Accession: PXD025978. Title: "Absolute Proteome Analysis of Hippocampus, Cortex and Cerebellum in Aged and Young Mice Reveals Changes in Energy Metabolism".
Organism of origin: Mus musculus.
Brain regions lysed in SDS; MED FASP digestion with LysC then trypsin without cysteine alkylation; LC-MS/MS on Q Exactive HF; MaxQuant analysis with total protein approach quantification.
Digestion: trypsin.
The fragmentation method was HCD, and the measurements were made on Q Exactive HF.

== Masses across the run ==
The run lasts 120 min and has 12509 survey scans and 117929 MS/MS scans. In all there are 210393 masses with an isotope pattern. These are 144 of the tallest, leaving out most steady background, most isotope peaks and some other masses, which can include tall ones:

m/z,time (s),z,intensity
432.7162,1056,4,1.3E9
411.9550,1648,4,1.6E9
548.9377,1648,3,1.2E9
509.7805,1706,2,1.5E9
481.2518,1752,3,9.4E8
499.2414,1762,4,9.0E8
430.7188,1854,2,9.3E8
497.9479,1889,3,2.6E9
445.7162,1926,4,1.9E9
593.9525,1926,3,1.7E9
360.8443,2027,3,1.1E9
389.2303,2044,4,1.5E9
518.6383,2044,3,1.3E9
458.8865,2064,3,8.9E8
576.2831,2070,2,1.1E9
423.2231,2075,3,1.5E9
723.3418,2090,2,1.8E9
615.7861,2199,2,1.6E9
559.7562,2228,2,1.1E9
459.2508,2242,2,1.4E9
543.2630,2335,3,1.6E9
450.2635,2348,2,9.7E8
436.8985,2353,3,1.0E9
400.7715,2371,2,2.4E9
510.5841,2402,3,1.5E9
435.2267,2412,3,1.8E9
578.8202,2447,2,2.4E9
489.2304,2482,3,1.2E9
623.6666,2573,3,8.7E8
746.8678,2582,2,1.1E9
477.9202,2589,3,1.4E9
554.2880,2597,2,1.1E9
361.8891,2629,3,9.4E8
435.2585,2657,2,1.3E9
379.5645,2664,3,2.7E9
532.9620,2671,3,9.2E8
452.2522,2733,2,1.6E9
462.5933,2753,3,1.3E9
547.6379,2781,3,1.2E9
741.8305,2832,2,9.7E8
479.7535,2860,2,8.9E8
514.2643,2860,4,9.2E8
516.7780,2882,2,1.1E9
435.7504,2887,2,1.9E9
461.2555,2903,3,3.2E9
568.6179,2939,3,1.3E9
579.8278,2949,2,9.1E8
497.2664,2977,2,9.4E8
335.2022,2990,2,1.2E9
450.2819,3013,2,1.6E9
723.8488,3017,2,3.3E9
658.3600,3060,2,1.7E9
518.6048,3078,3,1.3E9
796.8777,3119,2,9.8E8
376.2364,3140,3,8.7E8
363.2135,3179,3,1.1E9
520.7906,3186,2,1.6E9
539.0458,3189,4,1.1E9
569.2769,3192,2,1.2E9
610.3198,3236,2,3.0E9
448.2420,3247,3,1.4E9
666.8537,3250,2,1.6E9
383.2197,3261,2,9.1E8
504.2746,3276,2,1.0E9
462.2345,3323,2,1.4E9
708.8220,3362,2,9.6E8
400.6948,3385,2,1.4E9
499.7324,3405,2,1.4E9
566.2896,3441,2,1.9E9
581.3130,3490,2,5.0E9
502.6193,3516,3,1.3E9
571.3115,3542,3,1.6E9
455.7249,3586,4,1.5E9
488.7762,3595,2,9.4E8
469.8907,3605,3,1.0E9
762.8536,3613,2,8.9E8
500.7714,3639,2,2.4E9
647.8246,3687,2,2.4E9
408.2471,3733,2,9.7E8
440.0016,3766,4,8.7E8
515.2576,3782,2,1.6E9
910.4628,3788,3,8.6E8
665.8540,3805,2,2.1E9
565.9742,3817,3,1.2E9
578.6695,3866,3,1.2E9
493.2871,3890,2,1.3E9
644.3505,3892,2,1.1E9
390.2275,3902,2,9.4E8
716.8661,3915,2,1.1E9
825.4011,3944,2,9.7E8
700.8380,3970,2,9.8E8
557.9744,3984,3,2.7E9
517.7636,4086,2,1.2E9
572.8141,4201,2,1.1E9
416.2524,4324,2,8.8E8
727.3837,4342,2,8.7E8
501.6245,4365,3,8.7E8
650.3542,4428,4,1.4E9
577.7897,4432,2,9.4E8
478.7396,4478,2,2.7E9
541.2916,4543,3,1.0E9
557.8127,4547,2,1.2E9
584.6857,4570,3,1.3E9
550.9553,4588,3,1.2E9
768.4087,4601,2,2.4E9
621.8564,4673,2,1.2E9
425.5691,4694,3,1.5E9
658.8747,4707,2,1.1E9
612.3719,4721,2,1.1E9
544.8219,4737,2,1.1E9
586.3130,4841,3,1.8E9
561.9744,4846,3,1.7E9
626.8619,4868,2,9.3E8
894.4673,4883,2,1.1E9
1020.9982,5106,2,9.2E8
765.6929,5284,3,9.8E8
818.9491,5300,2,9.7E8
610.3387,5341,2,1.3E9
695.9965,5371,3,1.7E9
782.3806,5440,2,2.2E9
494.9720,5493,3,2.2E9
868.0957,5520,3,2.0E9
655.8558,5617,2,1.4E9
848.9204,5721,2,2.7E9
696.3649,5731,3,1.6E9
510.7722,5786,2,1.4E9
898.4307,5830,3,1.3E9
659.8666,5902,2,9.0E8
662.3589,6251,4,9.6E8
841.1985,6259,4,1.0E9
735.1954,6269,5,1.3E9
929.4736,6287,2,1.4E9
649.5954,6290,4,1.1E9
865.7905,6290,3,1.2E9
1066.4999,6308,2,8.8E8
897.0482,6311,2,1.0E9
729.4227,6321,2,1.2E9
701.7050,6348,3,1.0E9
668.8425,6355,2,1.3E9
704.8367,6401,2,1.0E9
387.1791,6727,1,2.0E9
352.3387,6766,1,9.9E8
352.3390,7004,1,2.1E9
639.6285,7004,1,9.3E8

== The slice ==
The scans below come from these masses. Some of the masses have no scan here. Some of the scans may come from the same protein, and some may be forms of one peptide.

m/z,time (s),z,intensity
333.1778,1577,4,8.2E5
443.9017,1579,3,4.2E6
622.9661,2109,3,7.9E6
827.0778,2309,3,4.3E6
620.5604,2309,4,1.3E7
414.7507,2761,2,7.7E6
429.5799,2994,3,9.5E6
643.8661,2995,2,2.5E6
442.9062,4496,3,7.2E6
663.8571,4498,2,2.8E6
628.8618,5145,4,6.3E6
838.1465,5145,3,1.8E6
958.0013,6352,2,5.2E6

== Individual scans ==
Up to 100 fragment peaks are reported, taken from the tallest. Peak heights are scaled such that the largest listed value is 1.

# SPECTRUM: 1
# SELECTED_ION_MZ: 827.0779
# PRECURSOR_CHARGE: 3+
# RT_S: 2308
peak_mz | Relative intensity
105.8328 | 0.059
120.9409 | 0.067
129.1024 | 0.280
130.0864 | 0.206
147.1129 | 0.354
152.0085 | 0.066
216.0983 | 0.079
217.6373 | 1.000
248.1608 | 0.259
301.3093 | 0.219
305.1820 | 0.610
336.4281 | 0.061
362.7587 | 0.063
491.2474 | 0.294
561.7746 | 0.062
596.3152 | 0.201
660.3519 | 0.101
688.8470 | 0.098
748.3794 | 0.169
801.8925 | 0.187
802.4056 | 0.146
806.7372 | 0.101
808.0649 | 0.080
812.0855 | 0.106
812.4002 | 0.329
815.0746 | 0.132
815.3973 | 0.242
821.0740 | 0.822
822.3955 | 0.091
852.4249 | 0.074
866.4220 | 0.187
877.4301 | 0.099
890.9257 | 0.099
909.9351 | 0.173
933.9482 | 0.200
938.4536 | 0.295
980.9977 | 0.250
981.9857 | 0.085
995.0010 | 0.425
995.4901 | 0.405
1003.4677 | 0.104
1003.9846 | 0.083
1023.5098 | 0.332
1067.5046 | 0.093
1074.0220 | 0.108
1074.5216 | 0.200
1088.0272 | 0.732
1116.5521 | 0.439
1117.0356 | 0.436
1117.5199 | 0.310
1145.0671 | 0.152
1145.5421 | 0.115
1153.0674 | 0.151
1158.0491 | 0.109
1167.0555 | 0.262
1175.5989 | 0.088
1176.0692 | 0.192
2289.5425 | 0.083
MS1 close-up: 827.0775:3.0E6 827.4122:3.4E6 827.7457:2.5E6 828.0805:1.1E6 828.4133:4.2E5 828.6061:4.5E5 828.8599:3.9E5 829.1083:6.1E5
Peptide candidates:
1. GGTLQRSTSFRQGPEESGLGEGTK, probability 99%
Source protein: Unconventional myosin-XVIIIa (Myo18a, Q9JMH9)
Marked peaks:
129.1024,y1-H2O
130.0864,y1-NH3
147.1129,y1
216.0983,b3
248.1608,y2
305.1820,y3
491.2474,y5
596.3152,b11++
660.3519,b12++
688.8470,b13++
748.3794,y8
801.8925,b15++
821.0740,prec-H2O+++
866.4220,b16++
877.4301,y9
909.9351,b17++
933.9482,y18++
938.4536,b18++
995.0010,b19++
1003.4677,y19-NH3++
1023.5098,b20++
1067.5046,y20-NH3++
1088.0272,b21++
1116.5521,b22++
1158.0491,b23-H2O++
1167.0555,b23++

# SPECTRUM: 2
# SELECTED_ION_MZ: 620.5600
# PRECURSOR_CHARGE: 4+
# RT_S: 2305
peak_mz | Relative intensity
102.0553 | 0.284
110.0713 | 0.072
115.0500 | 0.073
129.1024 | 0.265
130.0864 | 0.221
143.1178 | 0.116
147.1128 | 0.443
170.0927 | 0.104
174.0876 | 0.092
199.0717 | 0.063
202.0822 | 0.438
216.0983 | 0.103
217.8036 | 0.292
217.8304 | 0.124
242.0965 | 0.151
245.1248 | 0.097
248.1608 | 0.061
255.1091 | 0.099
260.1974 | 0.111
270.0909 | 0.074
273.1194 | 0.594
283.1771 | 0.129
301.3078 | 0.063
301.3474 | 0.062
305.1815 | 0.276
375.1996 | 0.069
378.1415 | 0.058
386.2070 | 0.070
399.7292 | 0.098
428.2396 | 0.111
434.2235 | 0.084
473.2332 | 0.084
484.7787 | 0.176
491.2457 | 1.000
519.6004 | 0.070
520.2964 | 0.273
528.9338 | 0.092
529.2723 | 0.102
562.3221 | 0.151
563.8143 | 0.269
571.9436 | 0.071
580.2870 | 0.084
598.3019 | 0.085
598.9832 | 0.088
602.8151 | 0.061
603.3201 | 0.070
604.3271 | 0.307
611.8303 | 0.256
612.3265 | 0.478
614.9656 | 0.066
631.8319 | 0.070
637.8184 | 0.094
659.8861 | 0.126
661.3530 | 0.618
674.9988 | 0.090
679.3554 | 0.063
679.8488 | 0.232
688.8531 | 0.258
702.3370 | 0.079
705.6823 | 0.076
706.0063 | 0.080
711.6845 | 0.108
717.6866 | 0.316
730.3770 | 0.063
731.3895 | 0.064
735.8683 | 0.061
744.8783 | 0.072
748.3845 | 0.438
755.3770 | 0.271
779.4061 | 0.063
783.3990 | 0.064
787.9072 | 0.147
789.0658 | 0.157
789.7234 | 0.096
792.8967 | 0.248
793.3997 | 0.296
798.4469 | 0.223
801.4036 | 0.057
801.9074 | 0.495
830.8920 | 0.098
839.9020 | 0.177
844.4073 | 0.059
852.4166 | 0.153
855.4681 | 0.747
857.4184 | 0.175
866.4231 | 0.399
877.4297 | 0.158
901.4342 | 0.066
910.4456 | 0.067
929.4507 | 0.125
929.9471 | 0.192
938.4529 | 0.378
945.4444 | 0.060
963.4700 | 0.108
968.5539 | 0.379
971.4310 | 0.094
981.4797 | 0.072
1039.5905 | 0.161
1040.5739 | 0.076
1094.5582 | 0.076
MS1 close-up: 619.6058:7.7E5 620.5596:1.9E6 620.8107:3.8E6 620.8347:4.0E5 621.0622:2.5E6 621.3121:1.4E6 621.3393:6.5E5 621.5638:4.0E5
The same neutral mass as scan 1, in a different charge state and at about the same time. Shared peaks include that scan's b16++, b18++, y1, y2, y3, y5, y8 and y9.
Peptide candidates:
1. GGTLQRSTSFRQGPEESGLGEGTK, probability 99%
Source protein: Unconventional myosin-XVIIIa (Myo18a, Q9JMH9)
Marked peaks:
102.0553,imm(E)
115.0500,b2
129.1024,y1-H2O
130.0864,y1-NH3
147.1128,y1
216.0983,b3
248.1608,y2
305.1815,y3
434.2235,y4
473.2332,y5-H2O
491.2457,y5
604.3271,y6
661.3530,y7
674.9988,y19+++
679.8488,b13-H2O++
688.8531,b13++
717.6866,y20+++
730.3770,y8-H2O
748.3845,y8
755.3770,y21+++
783.3990,b8-H2O
789.0658,y22+++
792.8967,b15-H2O++
793.3997,b15-NH3++
801.9074,b15++
830.8920,y16-H2O++
839.9020,y16++
857.4184,b16-H2O++
866.4231,b16++
877.4297,y9
901.4342,b17-NH3++
929.4507,b18-H2O++
929.9471,b18-NH3++
938.4529,b18++

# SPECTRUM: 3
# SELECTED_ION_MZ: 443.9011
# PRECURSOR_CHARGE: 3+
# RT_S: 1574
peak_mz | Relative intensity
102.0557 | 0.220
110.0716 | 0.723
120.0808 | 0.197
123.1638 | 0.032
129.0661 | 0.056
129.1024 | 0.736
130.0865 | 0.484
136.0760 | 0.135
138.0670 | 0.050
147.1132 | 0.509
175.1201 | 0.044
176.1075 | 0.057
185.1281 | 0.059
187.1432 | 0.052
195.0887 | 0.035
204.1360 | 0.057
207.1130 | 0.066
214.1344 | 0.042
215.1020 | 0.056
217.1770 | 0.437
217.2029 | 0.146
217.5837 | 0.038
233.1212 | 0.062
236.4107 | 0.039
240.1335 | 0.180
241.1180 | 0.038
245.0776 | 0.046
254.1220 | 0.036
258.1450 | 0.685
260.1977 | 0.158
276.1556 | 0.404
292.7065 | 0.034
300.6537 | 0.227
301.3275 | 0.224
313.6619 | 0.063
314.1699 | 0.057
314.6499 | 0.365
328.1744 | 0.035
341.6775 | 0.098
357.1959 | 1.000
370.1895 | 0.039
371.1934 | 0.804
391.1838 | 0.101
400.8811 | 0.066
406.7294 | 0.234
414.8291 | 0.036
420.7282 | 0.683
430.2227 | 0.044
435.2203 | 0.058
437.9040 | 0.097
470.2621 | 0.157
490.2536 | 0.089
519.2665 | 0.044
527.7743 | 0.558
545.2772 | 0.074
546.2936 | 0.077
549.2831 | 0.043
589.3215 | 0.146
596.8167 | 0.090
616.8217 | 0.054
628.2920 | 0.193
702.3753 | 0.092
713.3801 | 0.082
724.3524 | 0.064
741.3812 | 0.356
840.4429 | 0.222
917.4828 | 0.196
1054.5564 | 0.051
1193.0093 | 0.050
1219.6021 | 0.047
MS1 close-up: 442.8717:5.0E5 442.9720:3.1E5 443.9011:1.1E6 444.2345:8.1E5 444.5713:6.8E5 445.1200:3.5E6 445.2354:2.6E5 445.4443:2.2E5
Peptide candidates:
1. HGRNYIVVDEK, probability 99%
Source protein: Unconventional myosin-XVIIIa (Myo18a, Q9JMH9)
Marked peaks:
102.0557,imm(E)
110.0716,imm(H)
129.1024,y1-H2O
130.0865,y1-NH3
136.0760,imm(Y)
147.1132,y1
195.0887,b2
215.1020,int. VD
233.1212,b4++
245.0776,int. DE
258.1450,y2-H2O
276.1556,y2
314.1699,int. VVD
314.6499,b5++
328.1744,int. GRN
371.1934,b6++
391.1838,y3
420.7282,b7++
437.9040,prec-H2O+++
470.2621,b8++
490.2536,y4
519.2665,b9-NH3++
527.7743,b9++
589.3215,y5
596.8167,y10++
628.2920,b5
724.3524,b6-NH3
741.3812,b6
840.4429,b7
1054.5564,b9

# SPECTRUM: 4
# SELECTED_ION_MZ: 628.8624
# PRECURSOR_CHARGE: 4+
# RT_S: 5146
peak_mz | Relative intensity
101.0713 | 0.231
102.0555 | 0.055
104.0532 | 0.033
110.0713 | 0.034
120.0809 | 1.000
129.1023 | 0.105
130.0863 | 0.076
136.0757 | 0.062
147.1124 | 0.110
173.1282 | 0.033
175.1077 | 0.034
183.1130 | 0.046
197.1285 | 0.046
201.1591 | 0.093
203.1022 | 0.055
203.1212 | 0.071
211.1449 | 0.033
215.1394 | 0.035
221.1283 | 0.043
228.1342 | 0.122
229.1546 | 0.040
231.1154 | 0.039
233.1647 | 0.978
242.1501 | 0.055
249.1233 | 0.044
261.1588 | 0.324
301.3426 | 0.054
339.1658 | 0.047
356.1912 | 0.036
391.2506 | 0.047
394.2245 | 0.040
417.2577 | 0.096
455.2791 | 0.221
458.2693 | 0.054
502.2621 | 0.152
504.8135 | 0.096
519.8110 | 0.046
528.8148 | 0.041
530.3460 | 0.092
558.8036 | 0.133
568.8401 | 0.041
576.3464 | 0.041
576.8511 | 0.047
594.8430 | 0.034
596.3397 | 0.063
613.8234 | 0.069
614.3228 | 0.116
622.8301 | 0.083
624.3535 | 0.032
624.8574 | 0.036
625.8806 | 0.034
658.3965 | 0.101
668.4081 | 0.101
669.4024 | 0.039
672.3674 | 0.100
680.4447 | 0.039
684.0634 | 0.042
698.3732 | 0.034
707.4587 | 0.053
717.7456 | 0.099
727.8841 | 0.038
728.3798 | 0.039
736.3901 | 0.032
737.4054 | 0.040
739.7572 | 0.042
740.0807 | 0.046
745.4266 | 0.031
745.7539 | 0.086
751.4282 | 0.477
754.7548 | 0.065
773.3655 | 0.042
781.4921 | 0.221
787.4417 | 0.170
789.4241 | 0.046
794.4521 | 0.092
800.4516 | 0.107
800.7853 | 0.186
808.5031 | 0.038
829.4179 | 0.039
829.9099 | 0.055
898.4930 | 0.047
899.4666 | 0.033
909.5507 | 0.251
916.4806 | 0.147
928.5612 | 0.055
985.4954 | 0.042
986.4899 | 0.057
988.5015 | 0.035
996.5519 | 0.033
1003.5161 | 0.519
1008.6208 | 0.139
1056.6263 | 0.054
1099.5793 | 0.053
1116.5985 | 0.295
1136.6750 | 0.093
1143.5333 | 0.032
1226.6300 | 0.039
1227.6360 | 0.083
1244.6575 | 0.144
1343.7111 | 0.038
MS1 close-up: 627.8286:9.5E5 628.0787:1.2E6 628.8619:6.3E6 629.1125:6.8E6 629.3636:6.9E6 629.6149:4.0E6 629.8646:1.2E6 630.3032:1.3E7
Peptide candidates:
1. LFTTVRPLIQVQLSEEQIRNK, probability 99%
Source protein: Unconventional myosin-XVIIIa (Myo18a, Q9JMH9)
Marked peaks:
101.0713,imm(Q)
102.0555,imm(E)
120.0809,imm(F)
129.1023,y1-H2O
130.0863,y1-NH3
147.1124,y1
175.1077,int. TT-CO
203.1022,int. TT
211.1449,int. PL
221.1283,int. FT-CO
228.1342,int. QV
233.1647,a2
242.1501,int. IQ
249.1233,int. FT
261.1588,b2
356.1912,int. QVQ
394.2245,y6++
417.2577,y3
458.2693,int. TTVR
502.2621,y8++
530.3460,y4
558.8036,y9++
576.3464,b10-H2O++
576.8511,b10-H2O++ M+1
613.8234,y10-H2O++
614.3228,y10-NH3++
622.8301,y10++
624.3535,prec-H2O++++
625.8806,b11-H2O++
658.3965,y5
672.3674,y11++
684.0634,y17+++
717.7456,y18+++
727.8841,y12-NH3++
728.3798,y12-NH3++ M+1
736.3901,y12++
751.4282,b19+++
787.4417,y6
800.4516,y20+++
800.7853,y20+++ M+1
916.4806,y7
928.5612,b8
986.4899,y8-NH3
1003.5161,y8
1099.5793,y9-NH3
1116.5985,y9
1227.6360,y10-NH3
1244.6575,y10

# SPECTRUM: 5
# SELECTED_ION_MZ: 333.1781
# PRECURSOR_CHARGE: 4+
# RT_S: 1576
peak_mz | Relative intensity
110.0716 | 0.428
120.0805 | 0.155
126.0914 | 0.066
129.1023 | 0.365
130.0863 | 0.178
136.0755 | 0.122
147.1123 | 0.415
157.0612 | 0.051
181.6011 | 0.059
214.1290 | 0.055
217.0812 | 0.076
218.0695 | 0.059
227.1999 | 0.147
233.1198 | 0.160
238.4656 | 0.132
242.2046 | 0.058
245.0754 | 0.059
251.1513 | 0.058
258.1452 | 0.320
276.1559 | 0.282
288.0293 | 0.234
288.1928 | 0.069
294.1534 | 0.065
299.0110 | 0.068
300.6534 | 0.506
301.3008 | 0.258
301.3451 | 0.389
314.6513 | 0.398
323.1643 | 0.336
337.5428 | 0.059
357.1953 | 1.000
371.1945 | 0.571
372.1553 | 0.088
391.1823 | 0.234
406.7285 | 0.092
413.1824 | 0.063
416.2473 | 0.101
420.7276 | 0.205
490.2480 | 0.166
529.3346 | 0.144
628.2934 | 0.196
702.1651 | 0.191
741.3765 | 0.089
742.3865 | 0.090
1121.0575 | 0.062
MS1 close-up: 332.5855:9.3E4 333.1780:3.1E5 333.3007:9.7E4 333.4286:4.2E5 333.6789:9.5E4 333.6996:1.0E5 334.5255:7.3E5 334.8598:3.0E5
Same neutral mass as scan 3, in a different charge state and at about the same time. The peaks in common include that scan's b5++, b6, b6++, b7++, y1, y2, y3 and y4.
Peptide candidates:
1. HGRNYIVVDEK, probability 99%
Source protein: Unconventional myosin-XVIIIa (Myo18a, Q9JMH9)
Marked peaks:
110.0716,imm(H)
129.1023,y1-H2O
130.0863,y1-NH3
136.0755,imm(Y)
147.1123,y1
214.1290,int. GR
217.0812,int. DE-CO
233.1198,b4++
245.0754,int. DE
258.1452,y2-H2O
276.1559,y2
314.6513,b5++
371.1945,b6++
391.1823,y3
420.7276,b7++
490.2480,y4
628.2934,b5
741.3765,b6

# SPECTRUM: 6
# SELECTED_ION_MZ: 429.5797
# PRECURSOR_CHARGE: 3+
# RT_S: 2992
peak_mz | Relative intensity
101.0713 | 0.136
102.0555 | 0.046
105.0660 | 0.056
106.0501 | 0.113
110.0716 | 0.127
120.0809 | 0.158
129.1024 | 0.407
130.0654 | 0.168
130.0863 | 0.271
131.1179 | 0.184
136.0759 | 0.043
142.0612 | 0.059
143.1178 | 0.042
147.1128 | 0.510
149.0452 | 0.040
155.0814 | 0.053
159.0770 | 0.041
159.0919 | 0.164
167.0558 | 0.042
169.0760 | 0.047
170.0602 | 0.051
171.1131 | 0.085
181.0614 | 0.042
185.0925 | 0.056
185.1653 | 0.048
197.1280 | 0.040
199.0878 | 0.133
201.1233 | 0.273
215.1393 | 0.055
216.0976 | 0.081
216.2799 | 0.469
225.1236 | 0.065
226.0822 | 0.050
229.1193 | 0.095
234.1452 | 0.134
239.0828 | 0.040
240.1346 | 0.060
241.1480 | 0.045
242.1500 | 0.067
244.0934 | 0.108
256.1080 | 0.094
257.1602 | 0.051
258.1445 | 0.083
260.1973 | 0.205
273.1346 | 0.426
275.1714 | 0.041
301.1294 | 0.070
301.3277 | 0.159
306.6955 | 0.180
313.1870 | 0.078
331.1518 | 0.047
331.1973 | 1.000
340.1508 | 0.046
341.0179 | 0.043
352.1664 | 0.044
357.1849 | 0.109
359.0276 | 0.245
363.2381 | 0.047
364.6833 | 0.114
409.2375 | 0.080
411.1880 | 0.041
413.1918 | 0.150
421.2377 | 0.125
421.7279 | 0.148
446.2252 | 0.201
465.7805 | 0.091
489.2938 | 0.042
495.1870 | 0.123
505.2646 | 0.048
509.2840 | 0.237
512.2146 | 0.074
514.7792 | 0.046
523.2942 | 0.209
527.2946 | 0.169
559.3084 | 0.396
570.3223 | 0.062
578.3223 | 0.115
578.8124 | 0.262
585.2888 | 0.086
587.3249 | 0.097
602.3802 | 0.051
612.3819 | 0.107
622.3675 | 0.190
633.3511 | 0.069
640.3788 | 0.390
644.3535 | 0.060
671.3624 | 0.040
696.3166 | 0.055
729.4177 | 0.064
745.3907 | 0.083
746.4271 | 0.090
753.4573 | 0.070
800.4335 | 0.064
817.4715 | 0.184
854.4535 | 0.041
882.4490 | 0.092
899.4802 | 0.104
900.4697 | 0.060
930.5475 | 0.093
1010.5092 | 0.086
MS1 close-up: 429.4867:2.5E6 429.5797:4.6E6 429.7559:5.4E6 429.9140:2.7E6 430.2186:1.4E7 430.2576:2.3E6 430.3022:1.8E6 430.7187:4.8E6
Peptide candidates:
1. IQDLAIRCVQK, probability 99%
Source protein: Unconventional myosin-XVIIIa (Myo18a, Q9JMH9)
Marked peaks:
101.0713,imm(Q)
129.1024,y1-H2O
130.0863,y1-NH3
147.1128,y1
225.1236,b2-NH3
242.1500,b2
257.1602,y2-H2O
258.1445,y2-NH3
275.1714,y2
340.1508,b3-NH3
409.2375,y7++
465.7805,y8++
514.7792,y9-NH3++
523.2942,y9++
578.3223,y10-H2O++
578.8124,y10-NH3++
587.3249,y10++
633.3511,y5
746.4271,y6
817.4715,y7
930.5475,y8
Further peaks fit a co-eluting peptide: NWLDPSK (2+), giving y2 234.1452, b2 301.1294, y3 331.1973, y4 446.2252, y5 559.3084, y6 745.3907

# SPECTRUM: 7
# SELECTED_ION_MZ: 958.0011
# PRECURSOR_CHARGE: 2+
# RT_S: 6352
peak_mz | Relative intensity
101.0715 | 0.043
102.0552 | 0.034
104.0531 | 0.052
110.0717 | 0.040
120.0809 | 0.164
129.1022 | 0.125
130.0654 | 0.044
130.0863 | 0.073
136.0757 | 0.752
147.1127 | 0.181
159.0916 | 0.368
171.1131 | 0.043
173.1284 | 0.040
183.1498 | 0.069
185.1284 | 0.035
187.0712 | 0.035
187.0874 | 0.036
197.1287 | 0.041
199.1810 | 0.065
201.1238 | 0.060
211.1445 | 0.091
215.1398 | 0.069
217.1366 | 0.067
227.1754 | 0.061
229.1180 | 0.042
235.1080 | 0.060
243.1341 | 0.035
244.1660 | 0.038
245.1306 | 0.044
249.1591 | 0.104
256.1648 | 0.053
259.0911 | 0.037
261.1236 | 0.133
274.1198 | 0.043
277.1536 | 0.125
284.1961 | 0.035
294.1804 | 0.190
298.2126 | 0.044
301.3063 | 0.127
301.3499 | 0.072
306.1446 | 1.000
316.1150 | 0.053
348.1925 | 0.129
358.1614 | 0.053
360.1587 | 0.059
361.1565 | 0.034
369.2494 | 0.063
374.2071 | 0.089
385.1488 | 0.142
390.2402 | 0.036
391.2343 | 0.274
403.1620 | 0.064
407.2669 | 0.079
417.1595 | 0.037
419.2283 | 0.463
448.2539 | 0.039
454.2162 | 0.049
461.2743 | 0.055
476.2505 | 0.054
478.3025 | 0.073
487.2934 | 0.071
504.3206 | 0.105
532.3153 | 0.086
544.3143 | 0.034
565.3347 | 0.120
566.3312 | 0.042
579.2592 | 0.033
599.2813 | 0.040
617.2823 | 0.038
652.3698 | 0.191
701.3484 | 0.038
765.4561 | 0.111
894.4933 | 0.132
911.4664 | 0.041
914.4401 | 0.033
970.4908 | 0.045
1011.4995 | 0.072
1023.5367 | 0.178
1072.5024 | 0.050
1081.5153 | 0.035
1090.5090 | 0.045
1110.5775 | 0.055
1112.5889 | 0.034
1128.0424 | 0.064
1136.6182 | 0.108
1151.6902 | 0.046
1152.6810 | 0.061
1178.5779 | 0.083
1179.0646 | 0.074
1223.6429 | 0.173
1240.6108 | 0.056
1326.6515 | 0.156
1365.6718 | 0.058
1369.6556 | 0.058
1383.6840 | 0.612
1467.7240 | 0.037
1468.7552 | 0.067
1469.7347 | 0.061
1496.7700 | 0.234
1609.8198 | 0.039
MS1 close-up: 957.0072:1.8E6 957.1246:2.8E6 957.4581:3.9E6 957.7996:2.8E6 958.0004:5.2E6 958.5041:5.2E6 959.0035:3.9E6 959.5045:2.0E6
Peptide candidates:
1. AAYLLGCSLEELSSAIFK, probability 99%
Source protein: Unconventional myosin-XVIIIa (Myo18a, Q9JMH9)
Marked peaks:
102.0552,imm(E)
120.0809,imm(F)
129.1022,y1-H2O
130.0863,y1-NH3
136.0757,imm(Y)
147.1127,y1
171.1131,int. LG
173.1284,int. SL-CO
185.1284,int. AI
199.1810,int. LL-CO
201.1238,int. SL
215.1398,int. LE-CO
227.1754,int. LL
235.1080,int. AY
243.1341,int. LE
259.0911,int. EE
274.1198,int. LGC
277.1536,y2-NH3
284.1961,int. LLG
294.1804,y2
306.1446,b3
348.1925,int. AYL
361.1565,int. LGCS
390.2402,y3-NH3
391.2343,a4
407.2669,y3
419.2283,b4
461.2743,y4-NH3
478.3025,y4
504.3206,a5
532.3153,b5
565.3347,y5
652.3698,y6
765.4561,y7
894.4933,y8
1023.5367,y9
1136.6182,y10
1223.6429,y11
1326.6515,y12
1365.6718,y13-H2O
1383.6840,y13
1496.7700,y14

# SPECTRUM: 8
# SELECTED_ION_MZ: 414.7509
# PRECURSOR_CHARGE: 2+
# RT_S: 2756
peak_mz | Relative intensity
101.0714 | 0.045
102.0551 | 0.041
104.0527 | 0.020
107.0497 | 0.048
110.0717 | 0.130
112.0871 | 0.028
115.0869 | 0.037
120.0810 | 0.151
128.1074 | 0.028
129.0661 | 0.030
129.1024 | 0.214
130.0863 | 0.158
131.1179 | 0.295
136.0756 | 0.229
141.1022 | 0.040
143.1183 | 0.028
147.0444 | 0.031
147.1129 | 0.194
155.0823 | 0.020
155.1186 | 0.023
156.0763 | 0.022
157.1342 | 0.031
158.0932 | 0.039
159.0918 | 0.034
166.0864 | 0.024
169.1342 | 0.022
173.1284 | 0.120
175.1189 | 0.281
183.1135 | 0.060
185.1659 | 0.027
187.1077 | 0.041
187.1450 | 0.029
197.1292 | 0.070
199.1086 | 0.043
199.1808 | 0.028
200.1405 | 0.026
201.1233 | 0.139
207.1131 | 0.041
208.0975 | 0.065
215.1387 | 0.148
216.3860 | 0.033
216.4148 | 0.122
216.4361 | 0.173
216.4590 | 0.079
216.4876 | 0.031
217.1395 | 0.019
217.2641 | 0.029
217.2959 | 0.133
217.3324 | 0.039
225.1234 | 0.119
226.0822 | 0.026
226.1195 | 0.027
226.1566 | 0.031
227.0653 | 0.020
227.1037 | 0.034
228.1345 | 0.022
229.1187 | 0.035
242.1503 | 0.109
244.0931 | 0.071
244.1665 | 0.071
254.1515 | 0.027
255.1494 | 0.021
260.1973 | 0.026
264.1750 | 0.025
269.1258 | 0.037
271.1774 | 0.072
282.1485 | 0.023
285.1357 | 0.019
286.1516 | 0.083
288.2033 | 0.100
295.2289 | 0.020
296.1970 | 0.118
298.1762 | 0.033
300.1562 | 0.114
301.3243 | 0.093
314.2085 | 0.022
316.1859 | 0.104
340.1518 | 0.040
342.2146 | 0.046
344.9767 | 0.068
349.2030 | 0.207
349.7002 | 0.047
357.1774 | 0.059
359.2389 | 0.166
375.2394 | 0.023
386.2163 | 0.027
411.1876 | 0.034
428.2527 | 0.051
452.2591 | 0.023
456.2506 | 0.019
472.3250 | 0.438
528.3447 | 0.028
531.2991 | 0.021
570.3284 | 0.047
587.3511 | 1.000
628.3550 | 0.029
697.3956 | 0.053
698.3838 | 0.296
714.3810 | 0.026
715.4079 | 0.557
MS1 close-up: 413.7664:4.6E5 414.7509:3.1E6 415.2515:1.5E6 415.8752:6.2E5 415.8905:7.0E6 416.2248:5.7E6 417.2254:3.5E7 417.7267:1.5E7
Against scan 6, this peptide measures about 458.23 Da lighter. Shared peaks include that scan's b2. Shifted by that mass: that scan's y5 to 175.1189 (y1 here), y6 to 288.2033 (y2 here), y7 to 359.2389 (y3 here), y8 to 472.3250 (y4 here).
Peptide candidates:
1. IQDLAIR, probability 99%
Source protein: Unconventional myosin-XVIIIa (Myo18a, Q9JMH9)
Marked peaks:
101.0714,imm(Q)
112.0871,imm(R-NH3)
158.0932,y1-NH3
175.1189,y1
201.1233,int. DL-CO
225.1234,b2-NH3
229.1187,int. DL
242.1503,b2
244.0931,int. QD
271.1774,y2-NH3
288.2033,y2
300.1562,int. DLA
340.1518,b3-NH3
342.2146,y3-NH3
349.2030,y6-H2O++
357.1774,b3
359.2389,y3
472.3250,y4
570.3284,y5-NH3
587.3511,y5
697.3956,y6-H2O
698.3838,y6-NH3
715.4079,y6

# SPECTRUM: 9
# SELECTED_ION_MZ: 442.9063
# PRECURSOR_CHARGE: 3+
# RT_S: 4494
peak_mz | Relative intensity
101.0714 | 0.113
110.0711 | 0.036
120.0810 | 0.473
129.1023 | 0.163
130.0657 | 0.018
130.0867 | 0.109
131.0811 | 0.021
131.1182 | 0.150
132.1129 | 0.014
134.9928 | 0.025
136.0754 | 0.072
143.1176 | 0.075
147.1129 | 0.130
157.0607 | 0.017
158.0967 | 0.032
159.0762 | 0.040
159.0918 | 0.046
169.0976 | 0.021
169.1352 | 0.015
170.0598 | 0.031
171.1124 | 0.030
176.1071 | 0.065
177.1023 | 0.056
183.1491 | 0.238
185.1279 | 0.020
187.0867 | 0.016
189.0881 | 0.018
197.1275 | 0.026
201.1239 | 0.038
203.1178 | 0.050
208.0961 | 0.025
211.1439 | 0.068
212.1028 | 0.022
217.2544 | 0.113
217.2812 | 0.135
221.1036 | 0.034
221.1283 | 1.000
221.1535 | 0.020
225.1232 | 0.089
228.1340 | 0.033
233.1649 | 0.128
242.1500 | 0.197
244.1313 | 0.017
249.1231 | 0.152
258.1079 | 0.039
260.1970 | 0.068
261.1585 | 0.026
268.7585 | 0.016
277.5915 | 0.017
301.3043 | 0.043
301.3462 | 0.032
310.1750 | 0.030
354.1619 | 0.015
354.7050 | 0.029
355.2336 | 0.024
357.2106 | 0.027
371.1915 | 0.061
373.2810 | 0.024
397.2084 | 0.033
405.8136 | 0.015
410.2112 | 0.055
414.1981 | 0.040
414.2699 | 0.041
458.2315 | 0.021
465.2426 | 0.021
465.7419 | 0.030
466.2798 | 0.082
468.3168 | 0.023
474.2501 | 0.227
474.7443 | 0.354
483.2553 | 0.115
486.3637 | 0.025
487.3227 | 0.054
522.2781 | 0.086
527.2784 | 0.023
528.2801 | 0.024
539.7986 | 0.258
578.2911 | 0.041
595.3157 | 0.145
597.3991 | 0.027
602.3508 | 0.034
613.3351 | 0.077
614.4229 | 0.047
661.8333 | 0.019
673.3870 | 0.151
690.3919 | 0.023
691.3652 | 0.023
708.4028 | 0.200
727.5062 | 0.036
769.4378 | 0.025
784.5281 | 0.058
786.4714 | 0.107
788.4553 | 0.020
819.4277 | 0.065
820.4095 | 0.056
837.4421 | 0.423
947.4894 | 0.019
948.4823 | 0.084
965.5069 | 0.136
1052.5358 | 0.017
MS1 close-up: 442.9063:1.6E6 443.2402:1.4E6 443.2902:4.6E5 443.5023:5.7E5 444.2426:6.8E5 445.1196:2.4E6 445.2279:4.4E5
Peptide candidates:
1. TFLQELERYK, probability 99%
Source protein: Unconventional myosin-XVIIIa (Myo18a, Q9JMH9)
Marked peaks:
101.0714,imm(Q)
120.0810,imm(F)
129.1023,y1-H2O
130.0867,y1-NH3
136.0754,imm(Y)
147.1129,y1
221.1283,a2
233.1649,int. FL-CO
242.1500,int. LQ
249.1231,b2
258.1079,int. QE
261.1585,int. FL
310.1750,y2
354.7050,y5++
371.1915,int. LQE
466.2798,y3
474.2501,y7-H2O++
474.7443,y7-NH3++
483.2553,y7++
528.2801,int. ELER
539.7986,y8++
578.2911,y4-NH3
595.3157,y4
613.3351,y9++
690.3919,y5-H2O
708.4028,y5
819.4277,y6-H2O
820.4095,y6-NH3
837.4421,y6
947.4894,y7-H2O
948.4823,y7-NH3
965.5069,y7

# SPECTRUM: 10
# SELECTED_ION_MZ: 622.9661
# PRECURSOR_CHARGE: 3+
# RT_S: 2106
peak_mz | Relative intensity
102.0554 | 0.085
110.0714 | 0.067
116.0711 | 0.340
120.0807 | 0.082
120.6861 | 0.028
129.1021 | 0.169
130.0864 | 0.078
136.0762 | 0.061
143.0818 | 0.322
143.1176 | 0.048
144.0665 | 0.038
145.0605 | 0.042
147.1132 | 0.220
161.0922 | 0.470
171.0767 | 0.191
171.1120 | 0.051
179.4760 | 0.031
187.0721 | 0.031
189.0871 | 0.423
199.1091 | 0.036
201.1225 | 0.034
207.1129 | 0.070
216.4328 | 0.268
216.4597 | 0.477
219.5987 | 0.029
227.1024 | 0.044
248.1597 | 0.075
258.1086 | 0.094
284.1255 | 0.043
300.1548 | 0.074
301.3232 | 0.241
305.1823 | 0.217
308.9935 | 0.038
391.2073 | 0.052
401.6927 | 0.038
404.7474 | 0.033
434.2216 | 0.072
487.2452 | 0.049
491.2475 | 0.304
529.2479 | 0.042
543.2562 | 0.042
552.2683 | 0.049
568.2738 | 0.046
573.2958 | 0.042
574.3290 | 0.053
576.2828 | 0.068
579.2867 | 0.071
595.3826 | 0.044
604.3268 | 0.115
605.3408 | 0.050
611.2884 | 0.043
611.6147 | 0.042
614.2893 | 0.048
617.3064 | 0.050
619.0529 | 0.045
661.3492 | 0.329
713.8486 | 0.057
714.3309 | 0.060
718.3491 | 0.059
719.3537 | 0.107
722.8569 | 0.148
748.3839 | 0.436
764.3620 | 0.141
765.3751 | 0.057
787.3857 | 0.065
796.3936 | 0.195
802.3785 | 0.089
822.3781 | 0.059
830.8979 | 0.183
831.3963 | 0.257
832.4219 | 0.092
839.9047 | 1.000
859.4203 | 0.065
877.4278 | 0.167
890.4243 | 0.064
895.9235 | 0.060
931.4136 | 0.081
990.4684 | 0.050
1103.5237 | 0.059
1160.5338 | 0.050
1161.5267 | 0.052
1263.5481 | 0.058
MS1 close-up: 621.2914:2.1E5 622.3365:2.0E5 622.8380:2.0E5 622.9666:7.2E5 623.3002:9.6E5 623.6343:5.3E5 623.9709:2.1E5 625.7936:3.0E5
Against scan 2, the neutral mass is about 612.33 Da lighter. Recurring here: that scan's y3, y4, y5, y6, y7, y8, y9 and y16++.
Peptide candidates:
1. STSFRQGPEESGLGEGTK, probability 99%
Source protein: Unconventional myosin-XVIIIa (Myo18a, Q9JMH9)
Marked peaks:
102.0554,imm(E)
116.0711,y2-NH3++
120.0807,imm(F)
129.1021,y1-H2O
130.0864,y1-NH3
143.1176,int. GL-CO
145.0605,int. SG
147.1132,y1
161.0922,a2
171.0767,b2-H2O
171.1120,int. GL
187.0721,int. GE
189.0871,b2
199.1091,int. PE-CO
227.1024,int. PE
248.1597,y2
258.1086,b3-H2O
284.1255,int. GPE
300.1548,int. LGE
305.1823,y3
391.2073,int. SFR
434.2216,y4
491.2475,y5
543.2562,y11-H2O++
552.2683,y11++
579.2867,b5
604.3268,y6
661.3492,y7
713.8486,y14-H2O++
714.3309,y14-NH3++
722.8569,y14++
748.3839,y8
764.3620,b7
787.3857,y15-H2O++
796.3936,y15++
830.8979,y16-H2O++
831.3963,y16-NH3++
839.9047,y16++
859.4203,y9-H2O
877.4278,y9
890.4243,y17++
990.4684,b9
1103.5237,y11
1160.5338,y12
1263.5481,b12

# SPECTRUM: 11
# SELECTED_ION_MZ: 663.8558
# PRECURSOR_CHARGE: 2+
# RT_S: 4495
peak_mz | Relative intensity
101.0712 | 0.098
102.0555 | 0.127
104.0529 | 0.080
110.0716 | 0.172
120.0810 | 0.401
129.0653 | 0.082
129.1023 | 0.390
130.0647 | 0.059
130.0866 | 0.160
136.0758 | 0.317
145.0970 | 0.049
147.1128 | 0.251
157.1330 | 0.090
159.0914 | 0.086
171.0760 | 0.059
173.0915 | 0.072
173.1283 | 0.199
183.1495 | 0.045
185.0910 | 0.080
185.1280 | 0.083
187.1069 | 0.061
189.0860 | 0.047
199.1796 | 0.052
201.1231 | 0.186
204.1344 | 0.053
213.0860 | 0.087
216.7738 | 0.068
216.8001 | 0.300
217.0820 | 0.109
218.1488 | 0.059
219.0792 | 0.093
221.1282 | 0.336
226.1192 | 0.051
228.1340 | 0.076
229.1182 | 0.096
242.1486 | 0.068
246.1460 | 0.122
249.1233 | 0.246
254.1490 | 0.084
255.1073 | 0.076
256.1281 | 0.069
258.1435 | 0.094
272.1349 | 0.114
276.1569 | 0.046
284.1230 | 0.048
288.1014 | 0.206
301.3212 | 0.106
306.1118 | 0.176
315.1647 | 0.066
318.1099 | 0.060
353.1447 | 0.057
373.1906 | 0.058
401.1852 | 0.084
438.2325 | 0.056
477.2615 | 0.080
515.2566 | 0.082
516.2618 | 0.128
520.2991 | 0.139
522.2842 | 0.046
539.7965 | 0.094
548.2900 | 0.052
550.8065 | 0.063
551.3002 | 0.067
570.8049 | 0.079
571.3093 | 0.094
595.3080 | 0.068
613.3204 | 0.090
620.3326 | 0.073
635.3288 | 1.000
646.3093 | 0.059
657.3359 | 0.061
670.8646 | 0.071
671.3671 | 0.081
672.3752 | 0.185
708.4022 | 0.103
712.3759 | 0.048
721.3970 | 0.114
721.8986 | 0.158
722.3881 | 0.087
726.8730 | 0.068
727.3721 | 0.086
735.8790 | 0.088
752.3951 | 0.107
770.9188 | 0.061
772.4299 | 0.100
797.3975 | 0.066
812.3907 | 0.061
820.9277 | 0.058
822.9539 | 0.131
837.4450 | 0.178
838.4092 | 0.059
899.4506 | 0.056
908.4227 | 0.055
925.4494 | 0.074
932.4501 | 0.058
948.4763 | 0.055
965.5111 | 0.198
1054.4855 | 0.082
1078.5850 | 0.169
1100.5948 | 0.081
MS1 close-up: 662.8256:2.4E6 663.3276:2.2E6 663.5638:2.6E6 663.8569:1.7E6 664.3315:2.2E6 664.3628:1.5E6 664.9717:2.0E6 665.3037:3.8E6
The same neutral mass as scan 9, at another charge and at about the same time. Shared peaks include that scan's b2, y1, y5, y6, y7 and y8++.
Peptide candidates:
1. TFLQELERYK, probability 99%
Source protein: Unconventional myosin-XVIIIa (Myo18a, Q9JMH9)
Marked peaks:
101.0712,imm(Q)
102.0555,imm(E)
120.0810,imm(F)
129.1023,y1-H2O
130.0866,y1-NH3
136.0758,imm(Y)
147.1128,y1
221.1282,a2
249.1233,b2
539.7965,y8++
708.4022,y5
837.4450,y6
948.4763,y7-NH3
965.5111,y7
1078.5850,y8

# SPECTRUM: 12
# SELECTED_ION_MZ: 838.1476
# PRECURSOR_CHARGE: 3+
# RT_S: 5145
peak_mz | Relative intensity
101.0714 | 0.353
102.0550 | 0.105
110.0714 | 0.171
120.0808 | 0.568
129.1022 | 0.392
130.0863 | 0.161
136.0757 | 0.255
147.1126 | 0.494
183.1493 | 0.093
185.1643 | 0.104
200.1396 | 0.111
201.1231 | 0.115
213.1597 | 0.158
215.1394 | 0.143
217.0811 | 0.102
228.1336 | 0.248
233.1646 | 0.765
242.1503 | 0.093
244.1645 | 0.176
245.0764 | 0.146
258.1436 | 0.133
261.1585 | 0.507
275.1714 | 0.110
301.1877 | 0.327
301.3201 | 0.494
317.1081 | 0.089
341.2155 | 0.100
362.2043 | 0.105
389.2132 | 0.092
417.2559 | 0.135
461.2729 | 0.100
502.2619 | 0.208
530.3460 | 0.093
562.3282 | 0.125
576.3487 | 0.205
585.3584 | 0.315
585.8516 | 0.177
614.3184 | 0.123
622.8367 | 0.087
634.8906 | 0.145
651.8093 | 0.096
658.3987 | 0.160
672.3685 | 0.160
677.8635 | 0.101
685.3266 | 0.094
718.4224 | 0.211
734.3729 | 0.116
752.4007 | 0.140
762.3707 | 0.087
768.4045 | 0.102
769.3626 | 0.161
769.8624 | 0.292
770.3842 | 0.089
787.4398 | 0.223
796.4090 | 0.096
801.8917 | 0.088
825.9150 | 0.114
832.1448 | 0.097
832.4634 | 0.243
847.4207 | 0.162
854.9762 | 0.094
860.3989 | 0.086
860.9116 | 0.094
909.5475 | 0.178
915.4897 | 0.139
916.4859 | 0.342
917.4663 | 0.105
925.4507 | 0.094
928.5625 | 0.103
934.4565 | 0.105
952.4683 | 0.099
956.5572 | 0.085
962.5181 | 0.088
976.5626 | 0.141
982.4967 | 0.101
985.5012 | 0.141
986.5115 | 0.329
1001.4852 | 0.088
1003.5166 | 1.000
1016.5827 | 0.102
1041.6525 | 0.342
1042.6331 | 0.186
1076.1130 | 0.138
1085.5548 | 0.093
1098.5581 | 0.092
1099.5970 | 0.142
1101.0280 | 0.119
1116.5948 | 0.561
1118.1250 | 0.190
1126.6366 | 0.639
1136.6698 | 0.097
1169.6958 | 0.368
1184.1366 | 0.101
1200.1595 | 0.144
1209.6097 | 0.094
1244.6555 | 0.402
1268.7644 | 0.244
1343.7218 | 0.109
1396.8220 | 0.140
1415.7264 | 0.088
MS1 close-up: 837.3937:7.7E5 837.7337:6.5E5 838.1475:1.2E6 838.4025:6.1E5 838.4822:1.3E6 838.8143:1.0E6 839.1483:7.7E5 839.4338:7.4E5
The same neutral mass as scan 4, in a different charge state and at about the same time. Recurring here: scan 4's y6, y7, y8, y8++, y9, y10, y10++ and y11++.
Peptide candidates:
1. LFTTVRPLIQVQLSEEQIRNK, probability 99%
Source protein: Unconventional myosin-XVIIIa (Myo18a, Q9JMH9)
Marked peaks:
101.0714,imm(Q)
102.0550,imm(E)
120.0808,imm(F)
129.1022,y1-H2O
130.0863,y1-NH3
147.1126,y1
200.1396,int. QV-CO
201.1231,int. TV
217.0811,int. SE
228.1336,int. QV
233.1646,a2
242.1503,int. IQ
261.1585,b2
341.2155,int. IQV
362.2043,b3
417.2559,y3
502.2619,y8++
530.3460,y4
562.3282,b5
576.3487,b10-H2O++
585.3584,b10++
614.3184,y10-NH3++
622.8367,y10++
634.8906,b11++
658.3987,y5
672.3685,y11++
718.4224,b6
787.4398,y6
832.1448,prec-H2O+++
832.4634,prec-NH3+++
854.9762,b15-NH3++
916.4859,y7
928.5625,b8
985.5012,y8-H2O
1003.5166,y8
1016.5827,y17-H2O++
1041.6525,b9
1076.1130,y18++
1116.5948,y9
1118.1250,b19-NH3++
1126.6366,b19++
1169.6958,b10
1200.1595,y20++
1244.6555,y10
1268.7644,b11
1343.7218,y11
1396.8220,b12

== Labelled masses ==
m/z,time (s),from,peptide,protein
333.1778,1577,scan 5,HGRNYIVVDEK,Myo18a
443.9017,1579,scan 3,HGRNYIVVDEK,Myo18a
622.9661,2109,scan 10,STSFRQGPEESGLGEGTK,Myo18a
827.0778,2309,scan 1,GGTLQRSTSFRQGPEESGLGEGTK,Myo18a
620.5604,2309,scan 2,GGTLQRSTSFRQGPEESGLGEGTK,Myo18a
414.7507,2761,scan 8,IQDLAIR,Myo18a
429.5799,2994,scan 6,IQDLAIRCVQK,Myo18a
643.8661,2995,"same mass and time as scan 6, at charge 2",IQDLAIRCVQK,Myo18a
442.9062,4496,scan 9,TFLQELERYK,Myo18a
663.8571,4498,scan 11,TFLQELERYK,Myo18a
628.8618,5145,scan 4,LFTTVRPLIQVQLSEEQIRNK,Myo18a
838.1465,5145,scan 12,LFTTVRPLIQVQLSEEQIRNK,Myo18a
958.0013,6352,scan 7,AAYLLGCSLEELSSAIFK,Myo18a

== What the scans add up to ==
- Scans 1, 2, 3, 4, 5, 6, 7, 8, 9, 10, 11 and 12: 8 peptides of Unconventional myosin-XVIIIa (Myo18a, Q9JMH9). These scans cover residues 698-715, 720-743, 825-834, 1132-1142, 1209-1219 and 1235-1255 of its 2050 residues.